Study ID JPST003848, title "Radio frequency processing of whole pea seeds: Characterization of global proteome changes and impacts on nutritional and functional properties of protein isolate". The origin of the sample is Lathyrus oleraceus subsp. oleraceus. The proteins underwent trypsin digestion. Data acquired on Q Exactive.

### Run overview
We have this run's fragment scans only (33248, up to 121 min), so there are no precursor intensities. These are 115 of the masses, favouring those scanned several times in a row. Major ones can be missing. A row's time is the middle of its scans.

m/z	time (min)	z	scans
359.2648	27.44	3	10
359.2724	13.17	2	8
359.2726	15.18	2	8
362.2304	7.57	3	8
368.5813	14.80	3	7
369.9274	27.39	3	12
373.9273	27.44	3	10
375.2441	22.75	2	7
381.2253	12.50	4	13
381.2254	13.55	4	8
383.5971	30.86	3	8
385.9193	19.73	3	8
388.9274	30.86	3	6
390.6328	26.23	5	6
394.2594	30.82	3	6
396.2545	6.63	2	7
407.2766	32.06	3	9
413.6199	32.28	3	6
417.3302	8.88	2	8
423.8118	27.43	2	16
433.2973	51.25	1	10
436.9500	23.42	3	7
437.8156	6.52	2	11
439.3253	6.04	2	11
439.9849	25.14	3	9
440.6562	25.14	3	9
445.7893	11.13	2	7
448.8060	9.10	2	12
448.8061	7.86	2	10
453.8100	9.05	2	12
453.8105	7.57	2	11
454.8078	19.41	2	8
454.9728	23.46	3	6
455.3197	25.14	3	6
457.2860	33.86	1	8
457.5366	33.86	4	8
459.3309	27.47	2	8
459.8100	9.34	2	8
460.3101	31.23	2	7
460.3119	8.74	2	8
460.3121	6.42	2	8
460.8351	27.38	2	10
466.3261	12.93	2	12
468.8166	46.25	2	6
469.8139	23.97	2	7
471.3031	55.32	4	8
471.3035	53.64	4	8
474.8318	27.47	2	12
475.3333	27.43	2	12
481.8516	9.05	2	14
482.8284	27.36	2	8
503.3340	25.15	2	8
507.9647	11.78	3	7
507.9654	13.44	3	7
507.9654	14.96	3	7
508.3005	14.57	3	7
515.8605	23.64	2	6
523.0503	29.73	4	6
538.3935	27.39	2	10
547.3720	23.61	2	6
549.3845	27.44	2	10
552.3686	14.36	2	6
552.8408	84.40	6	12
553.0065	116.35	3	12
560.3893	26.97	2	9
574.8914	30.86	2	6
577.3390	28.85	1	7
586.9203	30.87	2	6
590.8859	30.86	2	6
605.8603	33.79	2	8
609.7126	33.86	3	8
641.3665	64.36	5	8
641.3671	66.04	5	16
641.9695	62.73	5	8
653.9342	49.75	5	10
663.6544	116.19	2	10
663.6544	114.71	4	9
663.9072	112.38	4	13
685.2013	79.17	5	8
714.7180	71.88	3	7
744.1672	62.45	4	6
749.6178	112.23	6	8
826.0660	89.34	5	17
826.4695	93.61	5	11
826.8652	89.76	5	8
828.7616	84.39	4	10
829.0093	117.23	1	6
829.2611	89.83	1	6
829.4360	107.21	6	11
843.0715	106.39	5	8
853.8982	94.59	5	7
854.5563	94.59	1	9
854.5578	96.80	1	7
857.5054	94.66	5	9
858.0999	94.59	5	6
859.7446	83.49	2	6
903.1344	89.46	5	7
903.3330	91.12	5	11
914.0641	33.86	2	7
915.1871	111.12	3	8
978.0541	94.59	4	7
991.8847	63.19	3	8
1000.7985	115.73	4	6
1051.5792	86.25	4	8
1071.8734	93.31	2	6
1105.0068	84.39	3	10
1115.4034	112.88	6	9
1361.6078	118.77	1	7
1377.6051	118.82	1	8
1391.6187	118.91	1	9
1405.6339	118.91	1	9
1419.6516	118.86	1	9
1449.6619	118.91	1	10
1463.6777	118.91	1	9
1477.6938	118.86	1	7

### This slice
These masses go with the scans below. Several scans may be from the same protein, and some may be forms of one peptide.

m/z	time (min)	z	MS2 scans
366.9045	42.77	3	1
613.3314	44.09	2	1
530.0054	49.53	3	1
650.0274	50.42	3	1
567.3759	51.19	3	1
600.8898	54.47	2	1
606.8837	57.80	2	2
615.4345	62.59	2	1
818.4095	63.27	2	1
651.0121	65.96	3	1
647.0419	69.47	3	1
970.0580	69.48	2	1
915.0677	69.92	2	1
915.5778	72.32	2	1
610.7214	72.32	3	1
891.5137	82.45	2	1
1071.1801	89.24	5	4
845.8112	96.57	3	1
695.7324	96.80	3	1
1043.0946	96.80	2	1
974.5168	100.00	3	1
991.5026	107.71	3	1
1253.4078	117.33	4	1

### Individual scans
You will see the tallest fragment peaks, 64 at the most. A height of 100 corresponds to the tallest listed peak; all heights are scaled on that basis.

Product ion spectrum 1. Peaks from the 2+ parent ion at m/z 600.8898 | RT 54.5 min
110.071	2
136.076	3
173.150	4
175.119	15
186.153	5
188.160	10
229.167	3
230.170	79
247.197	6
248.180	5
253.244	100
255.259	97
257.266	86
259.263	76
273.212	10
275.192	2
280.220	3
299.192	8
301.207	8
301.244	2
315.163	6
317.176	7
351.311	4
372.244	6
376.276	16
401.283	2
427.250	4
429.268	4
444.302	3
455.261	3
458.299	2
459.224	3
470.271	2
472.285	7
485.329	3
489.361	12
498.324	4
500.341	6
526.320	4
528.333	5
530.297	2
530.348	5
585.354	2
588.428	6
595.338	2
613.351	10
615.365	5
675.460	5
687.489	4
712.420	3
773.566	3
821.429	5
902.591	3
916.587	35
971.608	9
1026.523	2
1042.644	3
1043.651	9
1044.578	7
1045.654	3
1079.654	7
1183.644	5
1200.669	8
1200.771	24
Fragment annotation: y1 at 376.276, y2 at 489.361, b3 at 528.333, b4 at 615.365, b5 at 712.420, a3 at 500.341, precursor at 1200.771, whole tag at 230.170
Assignment: [TMT6plex]-QLGSPLK[TMT6plex]
Conf.: 35%
Competing matches: [TMT6plex]-INGTPIK[TMT6plex] - 5%
More than one sequence is compatible with the scan.

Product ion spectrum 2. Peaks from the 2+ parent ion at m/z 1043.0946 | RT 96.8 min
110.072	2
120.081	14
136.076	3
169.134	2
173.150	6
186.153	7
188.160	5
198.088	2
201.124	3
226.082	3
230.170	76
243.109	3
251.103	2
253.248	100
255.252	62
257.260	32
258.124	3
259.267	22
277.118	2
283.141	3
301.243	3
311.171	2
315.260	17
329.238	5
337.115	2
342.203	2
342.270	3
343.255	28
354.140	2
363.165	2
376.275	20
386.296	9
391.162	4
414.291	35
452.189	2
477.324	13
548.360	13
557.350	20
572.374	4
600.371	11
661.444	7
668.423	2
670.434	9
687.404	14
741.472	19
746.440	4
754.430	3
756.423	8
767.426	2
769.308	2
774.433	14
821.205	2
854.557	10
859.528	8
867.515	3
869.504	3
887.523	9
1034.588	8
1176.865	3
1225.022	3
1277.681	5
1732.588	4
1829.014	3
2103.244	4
Fragment annotation: y1 at 376.275, y2 at 477.324, y3 at 548.360, y4 at 661.444, b1 at 343.255, b2 at 414.291, b3 at 600.371, b4 at 687.404, b5 at 774.433, b6 at 887.523, b7 at 1034.588, b9 at 1277.681, b5-H2O at 756.423, b6-H2O at 869.504, a1 at 315.260, a2 at 386.296, a3 at 572.374, a5 at 746.440, a6 at 859.528, internal-FEN at 391.162, Imm-F at 120.081, whole tag at 230.170
Assignment: [TMT6plex]-LAWSSLFENFLATK[TMT6plex]
Conf.: 99%

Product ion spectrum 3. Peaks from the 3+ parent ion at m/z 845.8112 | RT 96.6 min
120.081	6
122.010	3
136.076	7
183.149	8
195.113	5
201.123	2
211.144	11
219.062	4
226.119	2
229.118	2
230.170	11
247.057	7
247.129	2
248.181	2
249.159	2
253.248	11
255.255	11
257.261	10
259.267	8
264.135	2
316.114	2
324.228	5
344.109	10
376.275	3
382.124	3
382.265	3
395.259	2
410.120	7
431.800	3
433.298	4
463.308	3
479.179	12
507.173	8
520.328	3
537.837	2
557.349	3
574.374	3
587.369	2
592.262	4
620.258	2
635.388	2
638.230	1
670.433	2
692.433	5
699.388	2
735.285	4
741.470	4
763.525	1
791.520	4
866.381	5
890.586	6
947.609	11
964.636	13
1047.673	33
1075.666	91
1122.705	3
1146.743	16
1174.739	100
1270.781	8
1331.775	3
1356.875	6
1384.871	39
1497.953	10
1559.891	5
Fragment annotation: y2 at 247.129, y7 at 866.381, b3 at 791.520, b4 at 890.586, b5 at 947.609, b6 at 1075.666, b7 at 1174.739, b9 at 1384.871, b10 at 1497.953, y2-H2O at 229.118, a3 at 763.525, a6 at 1047.673, a7 at 1146.743, a9 at 1356.875, internal-PL-CO at 183.149, internal-PP at 195.113, internal-PL at 211.144, internal-PC[+45.9877]-CO at 219.062, internal-PC[+45.9877] at 247.057, internal-PLL at 324.228, internal-PPC[+45.9877] at 344.109, internal-PC[+45.9877]Y at 410.120, internal-PPC[+45.9877]Y at 507.173, internal-PPC[+45.9877]YI at 620.258, internal-PC[+45.9877]YID at 638.230, internal-PPC[+45.9877]YID at 735.285, Imm-F at 120.081, Imm-Y at 136.076, whole tag at 230.170
Assignment: [+229.1629]-K[+229.1629]GFVGQVPLLATPPC[+45.9877]YIDI
Conf.: 90%

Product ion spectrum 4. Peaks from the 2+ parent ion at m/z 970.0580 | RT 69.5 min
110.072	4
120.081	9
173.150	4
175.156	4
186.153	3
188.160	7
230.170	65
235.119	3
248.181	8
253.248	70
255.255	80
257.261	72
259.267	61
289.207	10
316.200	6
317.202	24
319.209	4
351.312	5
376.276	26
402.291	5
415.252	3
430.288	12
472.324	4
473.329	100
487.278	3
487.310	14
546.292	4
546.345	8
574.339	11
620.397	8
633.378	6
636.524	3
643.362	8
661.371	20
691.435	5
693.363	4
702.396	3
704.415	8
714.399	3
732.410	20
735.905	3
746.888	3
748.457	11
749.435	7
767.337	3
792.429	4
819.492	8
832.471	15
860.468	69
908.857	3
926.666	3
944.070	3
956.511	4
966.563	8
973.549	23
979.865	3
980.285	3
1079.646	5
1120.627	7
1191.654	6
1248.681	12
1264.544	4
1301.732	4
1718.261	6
Fragment annotation: y1 at 376.276, y2 at 473.329, y3 at 620.397, y4 at 691.435, y5 at 748.457, y6 at 819.492, y7 at 966.563, y8 at 1079.646, b1 at 317.202, b2 at 430.288, b3 at 487.310, b4 at 574.339, b5 at 661.371, b6 at 732.410, b7 at 860.468, b8 at 973.549, b9 at 1120.627, b10 at 1191.654, b11 at 1248.681, b5-H2O at 643.362, b6-H2O at 714.399, a1 at 289.207, a2 at 402.291, a4 at 546.345, a5 at 633.378, a6 at 704.415, a7 at 832.471, Imm-F at 120.081, whole tag at 230.170
Assignment: [TMT6plex]-SLGSSAQIFAGAFPK[TMT6plex]
Conf.: 99%

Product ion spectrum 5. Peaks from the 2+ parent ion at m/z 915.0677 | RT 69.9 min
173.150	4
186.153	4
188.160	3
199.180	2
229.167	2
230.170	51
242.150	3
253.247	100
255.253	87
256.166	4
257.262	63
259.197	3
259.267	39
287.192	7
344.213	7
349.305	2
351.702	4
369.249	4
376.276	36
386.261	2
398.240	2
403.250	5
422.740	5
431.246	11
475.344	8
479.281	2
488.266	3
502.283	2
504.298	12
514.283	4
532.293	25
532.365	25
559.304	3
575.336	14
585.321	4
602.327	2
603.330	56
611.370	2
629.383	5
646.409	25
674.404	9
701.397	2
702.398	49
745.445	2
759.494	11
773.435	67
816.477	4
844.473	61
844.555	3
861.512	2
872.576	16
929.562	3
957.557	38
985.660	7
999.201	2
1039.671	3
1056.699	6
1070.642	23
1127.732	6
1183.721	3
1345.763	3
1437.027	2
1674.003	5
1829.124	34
Fragment annotation: y1 at 376.276, y2 at 475.344, y3 at 532.365, y4 at 646.409, y5 at 759.494, y6 at 872.576, y7 at 985.660, y8 at 1056.699, y9 at 1127.732, b1 at 287.192, b2 at 344.213, b3 at 431.246, b4 at 532.293, b5 at 603.330, b6 at 702.398, b7 at 773.435, b8 at 844.473, b9 at 957.557, b10 at 1070.642, b11 at 1183.721, y4-NH3 at 629.383, y8-NH3 at 1039.671, b4-H2O at 514.283, b5-H2O at 585.321, a1 at 259.197, a3 at 403.250, a4 at 504.298, a5 at 575.336, a6 at 674.404, a7 at 745.445, a8 at 816.477, a9 at 929.562, precursor at 1829.124, internal-AVA at 242.150, internal-AAI at 256.166, internal-AAIL at 369.249, internal-LING at 398.240, whole tag at 230.170
Assignment: [TMT6plex]-GGSTAVAAILINGVK[TMT6plex]
Conf.: 99%

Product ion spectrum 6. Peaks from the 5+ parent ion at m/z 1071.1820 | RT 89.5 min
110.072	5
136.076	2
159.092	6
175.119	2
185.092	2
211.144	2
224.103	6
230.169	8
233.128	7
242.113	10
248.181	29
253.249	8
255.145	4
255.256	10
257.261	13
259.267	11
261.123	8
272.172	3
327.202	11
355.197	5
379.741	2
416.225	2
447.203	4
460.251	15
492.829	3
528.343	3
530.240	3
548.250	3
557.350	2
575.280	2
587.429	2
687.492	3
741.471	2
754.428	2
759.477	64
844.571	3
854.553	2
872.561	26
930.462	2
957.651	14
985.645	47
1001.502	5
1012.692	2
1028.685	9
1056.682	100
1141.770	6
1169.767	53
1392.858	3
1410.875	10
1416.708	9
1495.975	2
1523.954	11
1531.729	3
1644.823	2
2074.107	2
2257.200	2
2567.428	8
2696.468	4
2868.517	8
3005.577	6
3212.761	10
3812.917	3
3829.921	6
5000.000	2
Fragment annotation: none
Assignment: no confident match

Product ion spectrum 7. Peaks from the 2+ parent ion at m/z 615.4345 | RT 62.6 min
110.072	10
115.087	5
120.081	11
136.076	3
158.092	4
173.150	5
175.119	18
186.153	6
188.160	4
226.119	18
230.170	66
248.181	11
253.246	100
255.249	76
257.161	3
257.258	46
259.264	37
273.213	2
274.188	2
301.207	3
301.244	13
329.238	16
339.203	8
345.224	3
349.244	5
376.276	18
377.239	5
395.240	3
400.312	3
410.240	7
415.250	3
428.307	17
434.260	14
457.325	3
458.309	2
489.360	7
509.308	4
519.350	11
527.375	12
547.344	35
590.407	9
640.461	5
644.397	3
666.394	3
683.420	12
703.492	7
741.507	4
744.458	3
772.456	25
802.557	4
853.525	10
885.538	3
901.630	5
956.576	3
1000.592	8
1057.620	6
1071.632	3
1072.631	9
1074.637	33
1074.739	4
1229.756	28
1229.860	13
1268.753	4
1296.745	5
Fragment annotation: y1 at 376.276, y2 at 489.360, y3 at 590.407, y4 at 703.492, y5 at 802.557, y6 at 901.630, b1 at 329.238, b2 at 428.307, b3 at 527.375, b4 at 640.461, b5 at 741.507, a1 at 301.244, a2 at 400.312, precursor at 1229.860, whole tag at 230.170
Assignment: [TMT6plex]-VVVLTLK[TMT6plex]
Conf.: 90%
Another precursor seems to contribute: [TMT6plex]-FGLPQIAVR [z=2] - y1 at 175.119, y2 at 274.188, y3 at 345.224, b2 at 434.260, y4 at 458.309, b3 at 547.344, b4 at 644.397, y6 at 683.420, b5 at 772.456, y8 at 853.525, b6 at 885.538, b7 at 956.576

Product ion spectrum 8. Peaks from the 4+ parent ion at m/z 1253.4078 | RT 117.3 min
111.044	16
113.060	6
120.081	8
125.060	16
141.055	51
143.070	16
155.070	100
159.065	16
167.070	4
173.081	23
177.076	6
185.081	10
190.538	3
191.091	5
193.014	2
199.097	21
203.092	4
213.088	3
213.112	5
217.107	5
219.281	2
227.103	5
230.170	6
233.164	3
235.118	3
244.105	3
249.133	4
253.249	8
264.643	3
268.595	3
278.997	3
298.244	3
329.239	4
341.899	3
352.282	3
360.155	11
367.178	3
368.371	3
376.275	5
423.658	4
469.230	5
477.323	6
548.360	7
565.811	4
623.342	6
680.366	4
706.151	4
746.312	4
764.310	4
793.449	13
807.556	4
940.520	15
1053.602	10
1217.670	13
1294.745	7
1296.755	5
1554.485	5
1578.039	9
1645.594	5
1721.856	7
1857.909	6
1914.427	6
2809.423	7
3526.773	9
Fragment annotation: y1 at 376.275, y2 at 477.323, y3 at 548.360, y9 at 1217.670, b1 at 329.239, b3 at 623.342, b4 at 680.366, b5 at 793.449, b6 at 940.520, b7 at 1053.602, b9 at 1294.745, Imm-F at 120.081, whole tag at 230.170
Assignment: [TMT6plex]-VYMGLFLLQPEIESLFETLQPDFIVTDMFFPWTADVATK[TMT6plex]
Conf.: 90%

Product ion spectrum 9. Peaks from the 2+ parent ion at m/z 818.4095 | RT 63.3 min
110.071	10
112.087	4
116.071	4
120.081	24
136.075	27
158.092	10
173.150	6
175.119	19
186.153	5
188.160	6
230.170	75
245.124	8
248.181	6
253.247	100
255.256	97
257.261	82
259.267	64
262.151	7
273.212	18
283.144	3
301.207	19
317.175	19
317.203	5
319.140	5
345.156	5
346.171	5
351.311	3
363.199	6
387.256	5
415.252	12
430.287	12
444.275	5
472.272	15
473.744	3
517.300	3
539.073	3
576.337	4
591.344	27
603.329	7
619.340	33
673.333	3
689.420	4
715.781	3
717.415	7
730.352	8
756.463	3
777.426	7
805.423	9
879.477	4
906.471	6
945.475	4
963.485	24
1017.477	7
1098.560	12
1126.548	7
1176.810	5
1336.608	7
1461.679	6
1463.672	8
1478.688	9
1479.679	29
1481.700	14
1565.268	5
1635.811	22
Fragment annotation: y1 at 175.119, y2 at 262.151, y3 at 363.199, y5 at 673.333, y6 at 730.352, y8 at 1017.477, b1 at 301.207, b2 at 415.252, b3 at 472.272, b4 at 619.340, b5 at 805.423, b6 at 906.471, b7 at 963.485, b8 at 1126.548, y1-NH3 at 158.092, y2-NH3 at 245.124, y3-NH3 at 346.171, b7-H2O at 945.475, a1 at 273.212, a2 at 387.256, a3 at 444.275, a4 at 591.344, a5 at 777.426, a8 at 1098.560, precursor at 1635.811, internal-NGF at 319.140, internal-WTG at 345.156, Imm-R-NH3 at 112.087, Imm-F at 120.081, Imm-Y at 136.075, whole tag at 230.170
Assignment: [TMT6plex]-ANGFWTGYFTSR
Conf.: 99%

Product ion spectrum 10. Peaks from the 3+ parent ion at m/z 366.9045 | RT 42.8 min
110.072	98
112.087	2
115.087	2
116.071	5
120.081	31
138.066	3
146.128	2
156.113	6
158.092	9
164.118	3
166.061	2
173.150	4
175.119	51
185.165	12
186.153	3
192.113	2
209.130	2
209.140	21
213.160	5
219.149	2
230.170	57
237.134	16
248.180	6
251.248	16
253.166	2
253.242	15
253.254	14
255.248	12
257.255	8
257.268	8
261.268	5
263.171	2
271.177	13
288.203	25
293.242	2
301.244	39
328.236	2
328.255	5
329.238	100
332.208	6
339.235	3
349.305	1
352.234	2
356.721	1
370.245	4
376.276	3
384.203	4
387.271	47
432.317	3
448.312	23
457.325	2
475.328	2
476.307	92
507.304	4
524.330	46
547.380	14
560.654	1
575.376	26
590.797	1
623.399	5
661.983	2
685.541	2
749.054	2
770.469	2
Fragment annotation: y1 at 175.119, y2 at 288.203, y3 at 387.271, y4 at 524.330, y5 at 623.399, y6 at 770.469, b1 at 329.238, b2 at 476.307, b3 at 575.376, b4 2+ at 356.721, y1-NH3 at 158.092, y2-NH3 at 271.177, y3-NH3 at 370.245, y4-NH3 at 507.304, a1 at 301.244, a2 at 448.312, a3 at 547.380, internal-VL-CO at 185.165, internal-VH-CO at 209.140, internal-VL at 213.160, internal-VH at 237.134, internal-FVH at 384.203, Imm-H at 110.072, Imm-R-NH3 at 112.087, Imm-F at 120.081, whole tag at 230.170
Assignment: [TMT6plex]-VFVHVLR
Conf.: 99%

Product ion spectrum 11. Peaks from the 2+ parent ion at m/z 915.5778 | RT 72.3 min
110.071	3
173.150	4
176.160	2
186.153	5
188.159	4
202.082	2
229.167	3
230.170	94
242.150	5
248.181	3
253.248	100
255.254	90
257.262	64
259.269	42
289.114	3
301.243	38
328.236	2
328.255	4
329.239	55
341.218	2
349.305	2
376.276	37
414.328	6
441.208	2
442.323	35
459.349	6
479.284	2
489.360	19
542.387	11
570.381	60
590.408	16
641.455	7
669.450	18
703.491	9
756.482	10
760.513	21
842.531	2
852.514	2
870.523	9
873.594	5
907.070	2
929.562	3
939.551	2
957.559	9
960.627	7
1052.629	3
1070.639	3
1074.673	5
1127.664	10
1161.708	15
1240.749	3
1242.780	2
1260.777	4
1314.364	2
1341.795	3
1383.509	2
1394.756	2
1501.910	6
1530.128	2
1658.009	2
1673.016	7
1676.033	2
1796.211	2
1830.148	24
Fragment annotation: y1 at 376.276, y2 at 489.360, y3 at 590.408, y4 at 703.491, y5 at 760.513, y6 at 873.594, y7 at 960.627, y8 at 1074.673, y9 at 1161.708, y10 at 1260.777, y12 at 1501.910, b1 at 329.239, b2 at 442.323, b3 at 570.381, b4 at 669.450, b5 at 756.482, b6 at 870.523, b7 at 957.559, b8 at 1070.639, b9 at 1127.664, b10 at 1240.749, b11 at 1341.795, b6-H2O at 852.514, b7-H2O at 939.551, b8-H2O at 1052.629, a1 at 301.243, a2 at 414.328, a3 at 542.387, a4 at 641.455, a6 at 842.531, a7 at 929.562, precursor-NH3 2+ at 907.070, precursor at 1830.148, internal-SN at 202.082, internal-LQ at 242.150, internal-SNS at 289.114, internal-LQV at 341.218, whole tag at 230.170
Assignment: [TMT6plex]-VLQVSNSLGLTLK[TMT6plex]
Conf.: 99%

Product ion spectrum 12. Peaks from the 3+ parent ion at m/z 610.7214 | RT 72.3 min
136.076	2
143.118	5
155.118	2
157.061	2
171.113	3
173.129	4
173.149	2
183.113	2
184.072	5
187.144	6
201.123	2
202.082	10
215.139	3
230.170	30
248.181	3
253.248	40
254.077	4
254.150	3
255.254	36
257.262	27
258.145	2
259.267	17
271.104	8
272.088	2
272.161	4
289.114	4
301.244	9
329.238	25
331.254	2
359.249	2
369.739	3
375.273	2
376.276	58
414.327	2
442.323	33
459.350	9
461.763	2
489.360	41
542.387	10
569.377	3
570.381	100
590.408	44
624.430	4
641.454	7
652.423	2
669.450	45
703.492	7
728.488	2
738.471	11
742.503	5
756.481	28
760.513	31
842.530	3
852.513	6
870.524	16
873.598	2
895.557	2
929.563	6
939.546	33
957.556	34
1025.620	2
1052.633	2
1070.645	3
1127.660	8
The same neutral mass as scan 11, at another charge and at about the same time. Recurring here: that scan's b8, b9, y1, y2, y3, y4, y5 and y6.
Fragment annotation: y1 at 376.276, y2 at 489.360, y3 at 590.408, y4 at 703.492, y5 at 760.513, y6 at 873.598, b1 at 329.238, b2 at 442.323, b3 at 570.381, b4 at 669.450, b5 at 756.481, b6 at 870.524, b7 at 957.556, b8 at 1070.645, b9 at 1127.660, y1-NH3 at 359.249, y5-H2O at 742.503, b4-NH3 at 652.423, b5-H2O at 738.471, b6-H2O at 852.513, b7-H2O at 939.546, b8-H2O at 1052.633, a1 at 301.244, a2 at 414.327, a3 at 542.387, a4 at 641.454, a5 at 728.488, a6 at 842.530, a7 at 929.563, internal-LG-CO at 143.118, internal-LG at 171.113, internal-SL-CO at 173.129, internal-SL-H2O at 183.113, internal-SN-H2O at 184.072, internal-LT-CO at 187.144, internal-SL at 201.123, internal-SN at 202.082, internal-LT at 215.139, internal-GLT-H2O at 254.150, internal-SLG at 258.145, internal-SNS-H2O at 271.104, internal-GLT at 272.161, internal-SNS at 289.114, whole tag at 230.170
Assignment: [TMT6plex]-VLQVSNSLGLTLK[TMT6plex]
Conf.: 99%

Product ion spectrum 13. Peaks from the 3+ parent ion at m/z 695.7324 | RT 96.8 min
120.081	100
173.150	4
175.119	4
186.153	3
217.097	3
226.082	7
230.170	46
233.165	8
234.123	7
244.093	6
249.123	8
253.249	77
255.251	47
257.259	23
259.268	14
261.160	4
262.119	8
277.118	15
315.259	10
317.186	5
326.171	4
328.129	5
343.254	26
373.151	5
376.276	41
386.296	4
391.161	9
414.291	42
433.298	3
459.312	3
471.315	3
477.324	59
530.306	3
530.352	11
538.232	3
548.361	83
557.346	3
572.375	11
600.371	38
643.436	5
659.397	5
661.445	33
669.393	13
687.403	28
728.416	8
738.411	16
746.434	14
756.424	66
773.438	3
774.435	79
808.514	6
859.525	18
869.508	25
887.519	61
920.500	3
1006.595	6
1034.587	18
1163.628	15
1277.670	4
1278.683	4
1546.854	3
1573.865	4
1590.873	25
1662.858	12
The same neutral mass as scan 2, in a different charge state and at about the same time. Recurring here: that scan's b5, b6, b7, b9, y1, y2, y3 and y4.
Fragment annotation: y1 at 376.276, y2 at 477.324, y3 at 548.361, y4 at 661.445, y5 at 808.514, b1 at 343.254, b2 at 414.291, b3 at 600.371, b4 at 687.403, b5 at 774.435, b6 at 887.519, b7 at 1034.587, b8 at 1163.628, b9 at 1277.670, y2-H2O at 459.312, y3-H2O at 530.352, y4-H2O at 643.436, b4-H2O at 669.393, b5-H2O at 756.424, b6-H2O at 869.508, a1 at 315.259, a2 at 386.296, a3 at 572.375, a6 at 859.525, a7 at 1006.595, internal-EN-H2O at 226.082, internal-LF-CO at 233.165, internal-NF-CO at 234.123, internal-EN at 244.093, internal-FE-CO at 249.123, internal-LF at 261.160, internal-NF at 262.119, internal-FE at 277.118, internal-FEN-H2O at 373.151, internal-FEN at 391.161, internal-FENF at 538.232, Imm-F at 120.081, whole tag at 230.170, b9 isotope at 1278.683
Assignment: [TMT6plex]-LAWSSLFENFLATK[TMT6plex]
Conf.: 99%

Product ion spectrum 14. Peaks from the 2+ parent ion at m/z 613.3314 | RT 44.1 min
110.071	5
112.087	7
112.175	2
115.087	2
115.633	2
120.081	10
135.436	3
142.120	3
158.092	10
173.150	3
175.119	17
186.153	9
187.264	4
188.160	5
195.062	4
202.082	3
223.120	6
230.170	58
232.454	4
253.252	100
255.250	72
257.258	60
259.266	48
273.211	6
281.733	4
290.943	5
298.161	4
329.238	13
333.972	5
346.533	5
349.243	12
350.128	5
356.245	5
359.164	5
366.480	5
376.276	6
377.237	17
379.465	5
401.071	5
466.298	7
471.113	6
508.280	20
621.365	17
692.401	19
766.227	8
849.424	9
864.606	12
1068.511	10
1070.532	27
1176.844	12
Fragment annotation: y1 at 175.119, y8 at 849.424, b1 at 377.237, b2 at 508.280, b3 at 621.365, b4 at 692.401, y1-NH3 at 158.092, y3-NH3 at 359.164, a1 at 349.243, Imm-R-NH3 at 112.087, Imm-F at 120.081, whole tag at 230.170
Assignment: [TMT6plex]-FMIAASNSR
Conf.: 75%

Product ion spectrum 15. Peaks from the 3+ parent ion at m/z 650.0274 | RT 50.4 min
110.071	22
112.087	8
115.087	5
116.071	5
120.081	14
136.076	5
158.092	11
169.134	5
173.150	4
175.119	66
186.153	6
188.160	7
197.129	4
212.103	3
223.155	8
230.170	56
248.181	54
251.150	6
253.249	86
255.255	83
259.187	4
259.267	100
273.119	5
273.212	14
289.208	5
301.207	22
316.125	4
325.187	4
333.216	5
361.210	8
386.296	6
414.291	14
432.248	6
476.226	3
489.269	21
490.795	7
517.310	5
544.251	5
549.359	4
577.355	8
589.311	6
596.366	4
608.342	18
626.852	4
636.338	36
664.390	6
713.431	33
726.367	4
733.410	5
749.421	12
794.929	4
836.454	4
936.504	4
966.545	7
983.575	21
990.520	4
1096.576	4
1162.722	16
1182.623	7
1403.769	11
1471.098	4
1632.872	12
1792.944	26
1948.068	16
Fragment annotation: y1 at 175.119, y4 at 517.310, y6 at 713.431, y8 at 983.575, b1 at 361.210, b2 at 432.248, b3 at 489.269, b4 at 636.338, b5 at 749.421, b6 at 836.454, y1-NH3 at 158.092, y8-NH3 at 966.545, y10-NH3 at 1182.623, a1 at 333.216, a4 at 608.342, precursor at 1948.068, internal-PVQ at 325.187, Imm-R-NH3 at 112.087, Imm-F at 120.081, whole tag at 230.170
Assignment: [TMT6plex]-MAGFLSENRPVQTLR
Conf.: 99%

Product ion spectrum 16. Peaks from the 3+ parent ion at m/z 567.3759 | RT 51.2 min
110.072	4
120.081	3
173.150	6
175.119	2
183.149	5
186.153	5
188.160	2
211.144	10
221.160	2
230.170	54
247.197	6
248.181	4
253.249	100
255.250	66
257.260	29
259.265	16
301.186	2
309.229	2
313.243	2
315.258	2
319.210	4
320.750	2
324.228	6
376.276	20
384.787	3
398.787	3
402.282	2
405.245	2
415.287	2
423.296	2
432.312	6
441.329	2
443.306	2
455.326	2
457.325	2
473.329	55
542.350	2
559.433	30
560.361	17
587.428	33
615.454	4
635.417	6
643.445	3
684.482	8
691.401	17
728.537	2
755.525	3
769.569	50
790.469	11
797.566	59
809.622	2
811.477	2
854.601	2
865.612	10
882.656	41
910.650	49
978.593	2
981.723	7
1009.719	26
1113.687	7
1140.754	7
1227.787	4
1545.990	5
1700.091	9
Fragment annotation: y1 at 376.276, y2 at 473.329, y3 at 560.361, y4 at 691.401, y5 at 790.469, y8 at 1113.687, b1 at 587.428, b2 at 684.482, b3 at 797.566, b4 at 910.650, b5 at 1009.719, b6 at 1140.754, b7 at 1227.787, y3-H2O at 542.350, a1 at 559.433, a3 at 769.569, a4 at 882.656, a5 at 981.723, internal-PL-CO at 183.149, internal-PL at 211.144, internal-PLI at 324.228, internal-PLIV at 423.296, whole tag at 230.170
Assignment: [TMT6plex]-K[TMT6plex]PLIVMSPK[TMT6plex]
Conf.: 99%

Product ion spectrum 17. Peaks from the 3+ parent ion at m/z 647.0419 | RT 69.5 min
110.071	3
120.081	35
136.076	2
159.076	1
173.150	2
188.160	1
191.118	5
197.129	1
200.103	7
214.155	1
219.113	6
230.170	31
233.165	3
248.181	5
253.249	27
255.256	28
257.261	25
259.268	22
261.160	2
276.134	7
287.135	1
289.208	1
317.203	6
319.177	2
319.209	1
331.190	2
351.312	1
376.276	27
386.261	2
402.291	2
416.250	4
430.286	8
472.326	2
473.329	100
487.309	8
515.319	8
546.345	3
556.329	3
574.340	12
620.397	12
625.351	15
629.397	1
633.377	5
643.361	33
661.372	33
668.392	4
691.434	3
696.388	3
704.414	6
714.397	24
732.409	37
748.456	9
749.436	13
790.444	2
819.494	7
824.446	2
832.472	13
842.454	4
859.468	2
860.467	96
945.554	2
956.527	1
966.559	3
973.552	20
The same neutral mass as scan 4, at another charge and at about the same time. Recurring here: scan 4's b8, y1, y2, y3, y4, y5, y6 and y7.
Fragment annotation: y1 at 376.276, y2 at 473.329, y3 at 620.397, y4 at 691.434, y5 at 748.456, y6 at 819.494, y7 at 966.559, b1 at 317.203, b2 at 430.286, b3 at 487.309, b4 at 574.340, b5 at 661.372, b6 at 732.409, b7 at 860.467, b8 at 973.552, b4-H2O at 556.329, b5-H2O at 643.361, b6-H2O at 714.397, b7-H2O at 842.454, b8-NH3 at 956.527, a1 at 289.208, a2 at 402.291, a4 at 546.345, a5 at 633.377, a6 at 704.414, a7 at 832.472, a8 at 945.554, internal-SA at 159.076, internal-FA-CO at 191.118, internal-AQ at 200.103, internal-FA at 219.113, internal-IF-CO at 233.165, internal-IF at 261.160, internal-FAG at 276.134, internal-SAQ at 287.135, Imm-F at 120.081, whole tag at 230.170
Assignment: [TMT6plex]-SLGSSAQIFAGAFPK[TMT6plex]
Conf.: 99%

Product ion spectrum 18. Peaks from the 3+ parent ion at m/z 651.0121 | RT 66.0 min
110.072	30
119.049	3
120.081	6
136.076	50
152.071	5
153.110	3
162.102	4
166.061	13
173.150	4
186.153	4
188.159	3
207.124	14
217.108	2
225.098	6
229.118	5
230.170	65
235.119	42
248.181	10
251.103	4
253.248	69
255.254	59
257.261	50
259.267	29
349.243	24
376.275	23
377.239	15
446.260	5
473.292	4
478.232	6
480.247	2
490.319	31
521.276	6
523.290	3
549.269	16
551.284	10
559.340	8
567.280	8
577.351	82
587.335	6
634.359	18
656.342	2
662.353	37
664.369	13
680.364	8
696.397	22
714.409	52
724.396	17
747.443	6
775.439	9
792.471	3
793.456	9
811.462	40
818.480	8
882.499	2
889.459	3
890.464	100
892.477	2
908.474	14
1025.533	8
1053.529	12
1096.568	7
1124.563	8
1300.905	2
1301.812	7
Fragment annotation: none
Assignment: unknown

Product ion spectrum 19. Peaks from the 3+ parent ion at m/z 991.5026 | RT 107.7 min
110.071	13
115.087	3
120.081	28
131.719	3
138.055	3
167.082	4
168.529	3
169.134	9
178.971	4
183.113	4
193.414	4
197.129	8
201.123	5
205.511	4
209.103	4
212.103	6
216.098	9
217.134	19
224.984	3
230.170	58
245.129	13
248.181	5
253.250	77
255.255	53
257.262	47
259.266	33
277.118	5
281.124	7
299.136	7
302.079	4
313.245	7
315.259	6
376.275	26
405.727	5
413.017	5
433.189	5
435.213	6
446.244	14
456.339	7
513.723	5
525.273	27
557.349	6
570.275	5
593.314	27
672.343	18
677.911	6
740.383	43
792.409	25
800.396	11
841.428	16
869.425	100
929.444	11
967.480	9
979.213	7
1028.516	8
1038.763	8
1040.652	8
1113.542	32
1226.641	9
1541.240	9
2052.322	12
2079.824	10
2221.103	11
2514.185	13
Fragment annotation: y1 at 376.275, y2 at 525.273, y3 at 672.343, y4 at 800.396, y5 at 929.444, y6 at 1028.516, b2 at 446.244, b3 at 593.314, b4 at 740.383, b5 at 869.425, b7 at 1113.542, b8 at 1226.641, a5 at 841.428, Imm-F at 120.081, whole tag at 230.170
Assignment: [+229.1629]-SEFFEPFIMGLTNTTVEQFC[+45.9877]K[+229.1629]
Conf.: 90%

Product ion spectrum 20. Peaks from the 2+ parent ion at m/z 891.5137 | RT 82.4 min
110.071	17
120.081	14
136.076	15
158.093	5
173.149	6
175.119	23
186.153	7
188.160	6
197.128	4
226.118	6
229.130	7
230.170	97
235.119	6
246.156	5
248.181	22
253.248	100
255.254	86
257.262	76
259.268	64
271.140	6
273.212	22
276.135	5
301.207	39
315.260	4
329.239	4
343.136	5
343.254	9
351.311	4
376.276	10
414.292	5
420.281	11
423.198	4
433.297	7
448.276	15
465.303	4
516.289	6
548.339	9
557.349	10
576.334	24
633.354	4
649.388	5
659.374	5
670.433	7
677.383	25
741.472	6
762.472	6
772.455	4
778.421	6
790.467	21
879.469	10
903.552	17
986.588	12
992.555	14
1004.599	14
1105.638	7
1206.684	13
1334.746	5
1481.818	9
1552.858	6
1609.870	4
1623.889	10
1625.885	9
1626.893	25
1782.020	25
Fragment annotation: y1 at 175.119, y2 at 246.156, y5 at 516.289, y7 at 778.421, y8 at 879.469, y9 at 992.555, y10 at 1105.638, y11 at 1206.684, y12 at 1334.746, y13 at 1481.818, b1 at 301.207, b2 at 448.276, b3 at 576.334, b4 at 677.383, b5 at 790.467, b6 at 903.552, b7 at 1004.599, y1-NH3 at 158.093, y2-NH3 at 229.130, b4-H2O at 659.374, b5-H2O at 772.455, b7-H2O at 986.588, a1 at 273.212, a2 at 420.281, a3 at 548.339, a4 at 649.388, a5 at 762.472, precursor at 1782.020, internal-VGN at 271.140, Imm-F at 120.081, Imm-Y at 136.076, whole tag at 230.170
Assignment: [TMT6plex]-AFQTLLTYVGNVAR
Conf.: 99%

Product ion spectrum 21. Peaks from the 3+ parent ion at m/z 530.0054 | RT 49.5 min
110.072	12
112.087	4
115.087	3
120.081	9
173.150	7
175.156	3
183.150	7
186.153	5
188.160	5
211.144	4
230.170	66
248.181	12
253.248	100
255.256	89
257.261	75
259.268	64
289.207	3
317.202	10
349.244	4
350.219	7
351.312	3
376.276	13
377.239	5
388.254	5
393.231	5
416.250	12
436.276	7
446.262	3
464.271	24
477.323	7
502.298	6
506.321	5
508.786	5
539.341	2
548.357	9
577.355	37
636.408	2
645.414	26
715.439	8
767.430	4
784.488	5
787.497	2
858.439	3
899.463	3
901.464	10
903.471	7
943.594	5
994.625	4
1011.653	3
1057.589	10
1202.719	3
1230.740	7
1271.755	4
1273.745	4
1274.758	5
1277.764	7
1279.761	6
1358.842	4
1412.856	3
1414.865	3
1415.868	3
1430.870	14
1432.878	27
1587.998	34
Fragment annotation: y1 at 376.276, y2 at 477.323, y3 at 548.357, y4 at 645.414, y7 at 1011.653, y9 2+ at 636.408, b1 at 317.202, b2 at 464.271, b3 at 577.355, b5 at 787.497, b6 at 943.594, y5-NH3 at 784.488, y7-NH3 at 994.625, b2-H2O at 446.262, a1 at 289.207, a2 at 436.276, precursor at 1587.998, Imm-R-NH3 at 112.087, Imm-F at 120.081, whole tag at 230.170
Assignment: [TMT6plex]-SFLPIRPATK[TMT6plex]
Conf.: 99%

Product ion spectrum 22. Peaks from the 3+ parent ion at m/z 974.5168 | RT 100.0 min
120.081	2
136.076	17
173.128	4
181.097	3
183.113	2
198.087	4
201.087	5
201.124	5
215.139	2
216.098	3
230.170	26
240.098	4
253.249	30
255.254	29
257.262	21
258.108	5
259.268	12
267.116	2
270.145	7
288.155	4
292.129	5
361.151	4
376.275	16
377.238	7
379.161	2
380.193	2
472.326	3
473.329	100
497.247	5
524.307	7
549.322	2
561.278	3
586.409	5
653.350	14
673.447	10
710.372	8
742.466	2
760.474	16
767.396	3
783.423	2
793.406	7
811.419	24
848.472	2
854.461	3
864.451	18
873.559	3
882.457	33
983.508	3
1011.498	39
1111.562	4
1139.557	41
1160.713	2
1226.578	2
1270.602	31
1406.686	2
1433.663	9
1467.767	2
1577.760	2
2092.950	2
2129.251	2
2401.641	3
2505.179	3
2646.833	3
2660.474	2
Fragment annotation: y1 at 376.275, y2 at 473.329, y3 at 586.409, y4 at 673.447, y5 at 760.474, y6 at 873.559, y9 at 1160.713, b1 at 377.238, b2 at 524.307, b3 at 653.350, b4 at 710.372, b5 at 811.419, b6 at 882.457, b7 at 1011.498, b8 at 1139.557, b9 at 1270.602, b10 at 1433.663, y5-H2O at 742.466, b5-H2O at 793.406, b6-H2O at 864.451, a5 at 783.423, a6 at 854.461, a7 at 983.508, a8 at 1111.562, internal-SL-CO at 173.128, internal-SL-H2O at 183.113, internal-QS-H2O at 198.087, internal-AE at 201.087, internal-SL at 201.124, internal-TL at 215.139, internal-QS at 216.098, internal-EQ-H2O at 240.098, internal-EQ at 258.108, internal-SLS-H2O at 270.145, internal-SLS at 288.155, internal-YQ at 292.129, internal-YQS-H2O at 361.151, internal-YQS at 379.161, Imm-F at 120.081, Imm-Y at 136.076, whole tag at 230.170
Assignment: [TMT6plex]-FFEGTAEQMYQSLSVTLSSLPK[TMT6plex]
Conf.: 99%

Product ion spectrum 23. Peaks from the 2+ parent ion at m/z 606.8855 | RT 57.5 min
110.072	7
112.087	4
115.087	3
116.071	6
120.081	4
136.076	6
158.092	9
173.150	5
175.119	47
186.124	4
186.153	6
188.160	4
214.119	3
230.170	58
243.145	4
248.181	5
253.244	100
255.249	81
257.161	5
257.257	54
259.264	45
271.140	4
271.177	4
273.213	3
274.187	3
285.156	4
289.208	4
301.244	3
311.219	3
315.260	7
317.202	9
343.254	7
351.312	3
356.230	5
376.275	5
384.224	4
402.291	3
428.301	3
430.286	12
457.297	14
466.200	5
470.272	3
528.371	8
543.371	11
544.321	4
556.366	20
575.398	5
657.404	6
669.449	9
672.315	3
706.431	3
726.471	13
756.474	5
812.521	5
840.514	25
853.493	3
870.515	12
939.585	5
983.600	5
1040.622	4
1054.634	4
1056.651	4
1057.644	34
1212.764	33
Fragment annotation: y1 at 175.119, y2 at 274.187, y5 at 544.321, y6 at 657.404, y7 at 756.474, y8 at 870.515, b1 at 343.254, b2 at 457.297, b3 at 556.366, b4 at 669.449, b5 at 726.471, b6 at 840.514, b7 at 939.585, y1-NH3 at 158.092, y2-NH3 at 257.161, y3-NH3 at 356.230, y4-NH3 at 470.272, y8-NH3 at 853.493, a1 at 315.260, a3 at 528.371, a6 at 812.521, precursor at 1212.764, internal-GNV at 271.140, internal-LGN at 285.156, internal-NVLG at 384.224, Imm-R-NH3 at 112.087, whole tag at 230.170
Assignment: [TMT6plex]-LNVLGNVVR
Conf.: 99%

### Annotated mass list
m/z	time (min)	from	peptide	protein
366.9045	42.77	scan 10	[TMT6plex]-VFVHVLR	V-type proton ATPase subunit H (A0A9D5AQX7)
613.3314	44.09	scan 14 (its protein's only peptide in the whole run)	[TMT6plex]-FMIAASNSR (uncertain)	P68, if the peptide is right (rests on one peptide)
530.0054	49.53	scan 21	[TMT6plex]-SFLPIRPATK[TMT6plex]	UBA domain-containing protein (A0A9D4VJY1)
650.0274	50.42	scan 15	[TMT6plex]-MAGFLSENRPVQTLR	2-oxoglutarate dehydrogenase, mitochondrial (A0A9D4Y1Z3)
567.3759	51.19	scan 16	[TMT6plex]-K[TMT6plex]PLIVMSPK[TMT6plex]	2-oxoglutarate dehydrogenase, mitochondrial (A0A9D4Y1Z3)
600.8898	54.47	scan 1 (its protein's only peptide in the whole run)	[TMT6plex]-QLGSPLK[TMT6plex] (only a guess)	DUF7745 domain-containing protein (A0A9D4YLW6), if the peptide is right (rests on one peptide)
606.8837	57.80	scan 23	[TMT6plex]-LNVLGNVVR	2-oxoglutarate dehydrogenase, mitochondrial (A0A9D4Y1Z3)
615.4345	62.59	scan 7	[TMT6plex]-VVVLTLK[TMT6plex]	V-type proton ATPase subunit H (A0A9D5AQX7)
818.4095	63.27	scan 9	[TMT6plex]-ANGFWTGYFTSR	Alpha-mannosidase (A0A9D4XW30)
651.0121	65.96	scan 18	not assigned	-
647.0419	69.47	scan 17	[TMT6plex]-SLGSSAQIFAGAFPK[TMT6plex]	Alpha-mannosidase (A0A9D4XW30)
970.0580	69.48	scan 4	[TMT6plex]-SLGSSAQIFAGAFPK[TMT6plex]	Alpha-mannosidase (A0A9D4XW30)
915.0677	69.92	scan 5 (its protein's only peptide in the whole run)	[TMT6plex]-GGSTAVAAILINGVK[TMT6plex]	protein-serine/threonine phosphatase (A0A9D4ZU94) (rests on one peptide)
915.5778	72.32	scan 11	[TMT6plex]-VLQVSNSLGLTLK[TMT6plex]	hydroxyacylglutathione hydrolase (A0A9D5B4P6)
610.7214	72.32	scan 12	[TMT6plex]-VLQVSNSLGLTLK[TMT6plex]	hydroxyacylglutathione hydrolase (A0A9D5B4P6)
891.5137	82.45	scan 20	[TMT6plex]-AFQTLLTYVGNVAR	UBA domain-containing protein (A0A9D4VJY1)
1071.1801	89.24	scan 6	not assigned	-
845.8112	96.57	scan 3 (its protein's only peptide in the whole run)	[+229.1629]-K[+229.1629]GFVGQVPLLATPPC[+45.9877]YIDI	Late embryogenesis abundant protein LEA-2 subgroup domain-containing protein (A0A9D4XND7) (rests on one peptide)
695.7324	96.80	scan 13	[TMT6plex]-LAWSSLFENFLATK[TMT6plex]	2-oxoglutarate dehydrogenase, mitochondrial (A0A9D4Y1Z3)
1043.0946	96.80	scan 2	[TMT6plex]-LAWSSLFENFLATK[TMT6plex]	2-oxoglutarate dehydrogenase, mitochondrial (A0A9D4Y1Z3)
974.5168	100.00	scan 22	[TMT6plex]-FFEGTAEQMYQSLSVTLSSLPK[TMT6plex]	hydroxyacylglutathione hydrolase (A0A9D5B4P6)
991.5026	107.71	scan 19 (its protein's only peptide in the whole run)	[+229.1629]-SEFFEPFIMGLTNTTVEQFC[+45.9877]K[+229.1629]	Ubiquitin thioesterase (A0A9D5BR48) (rests on one peptide)
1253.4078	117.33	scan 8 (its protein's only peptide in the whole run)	[TMT6plex]-VYMGLFLLQPEIESLFETLQPDFIVTDMFFPWTADVATK[TMT6plex]	Glycosyltransferase (A0A9D5BCQ5) (rests on one peptide)

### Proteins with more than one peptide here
- Scans 2, 13, 15, 16 and 23: 4 peptides of 2-oxoglutarate dehydrogenase, mitochondrial (KIW84_035600, A0A9D4Y1Z3). These scans cover residues 177-191, 245-258, 302-310 and 838-846 of its 1023 residues.
- Scans 4, 9 and 17: 2 peptides of Alpha-mannosidase (KIW84_033128, A0A9D4XW30). These scans cover residues 217-231 and 352-363 of its 1015 residues.
- Scans 7 and 10: 2 peptides of V-type proton ATPase subunit H (KIW84_042760, A0A9D5AQX7). These scans cover residues 60-66 and 272-278 of its 452 residues.
- Scans 11, 12 and 22: 2 peptides of hydroxyacylglutathione hydrolase (KIW84_021973, A0A9D5B4P6). These scans cover residues 36-48 and 145-166 of its 258 residues.
- Scans 20 and 21: 2 peptides of UBA domain-containing protein (KIW84_071891, A0A9D4VJY1). These scans cover residues 285-294 and 319-332 of its 408 residues.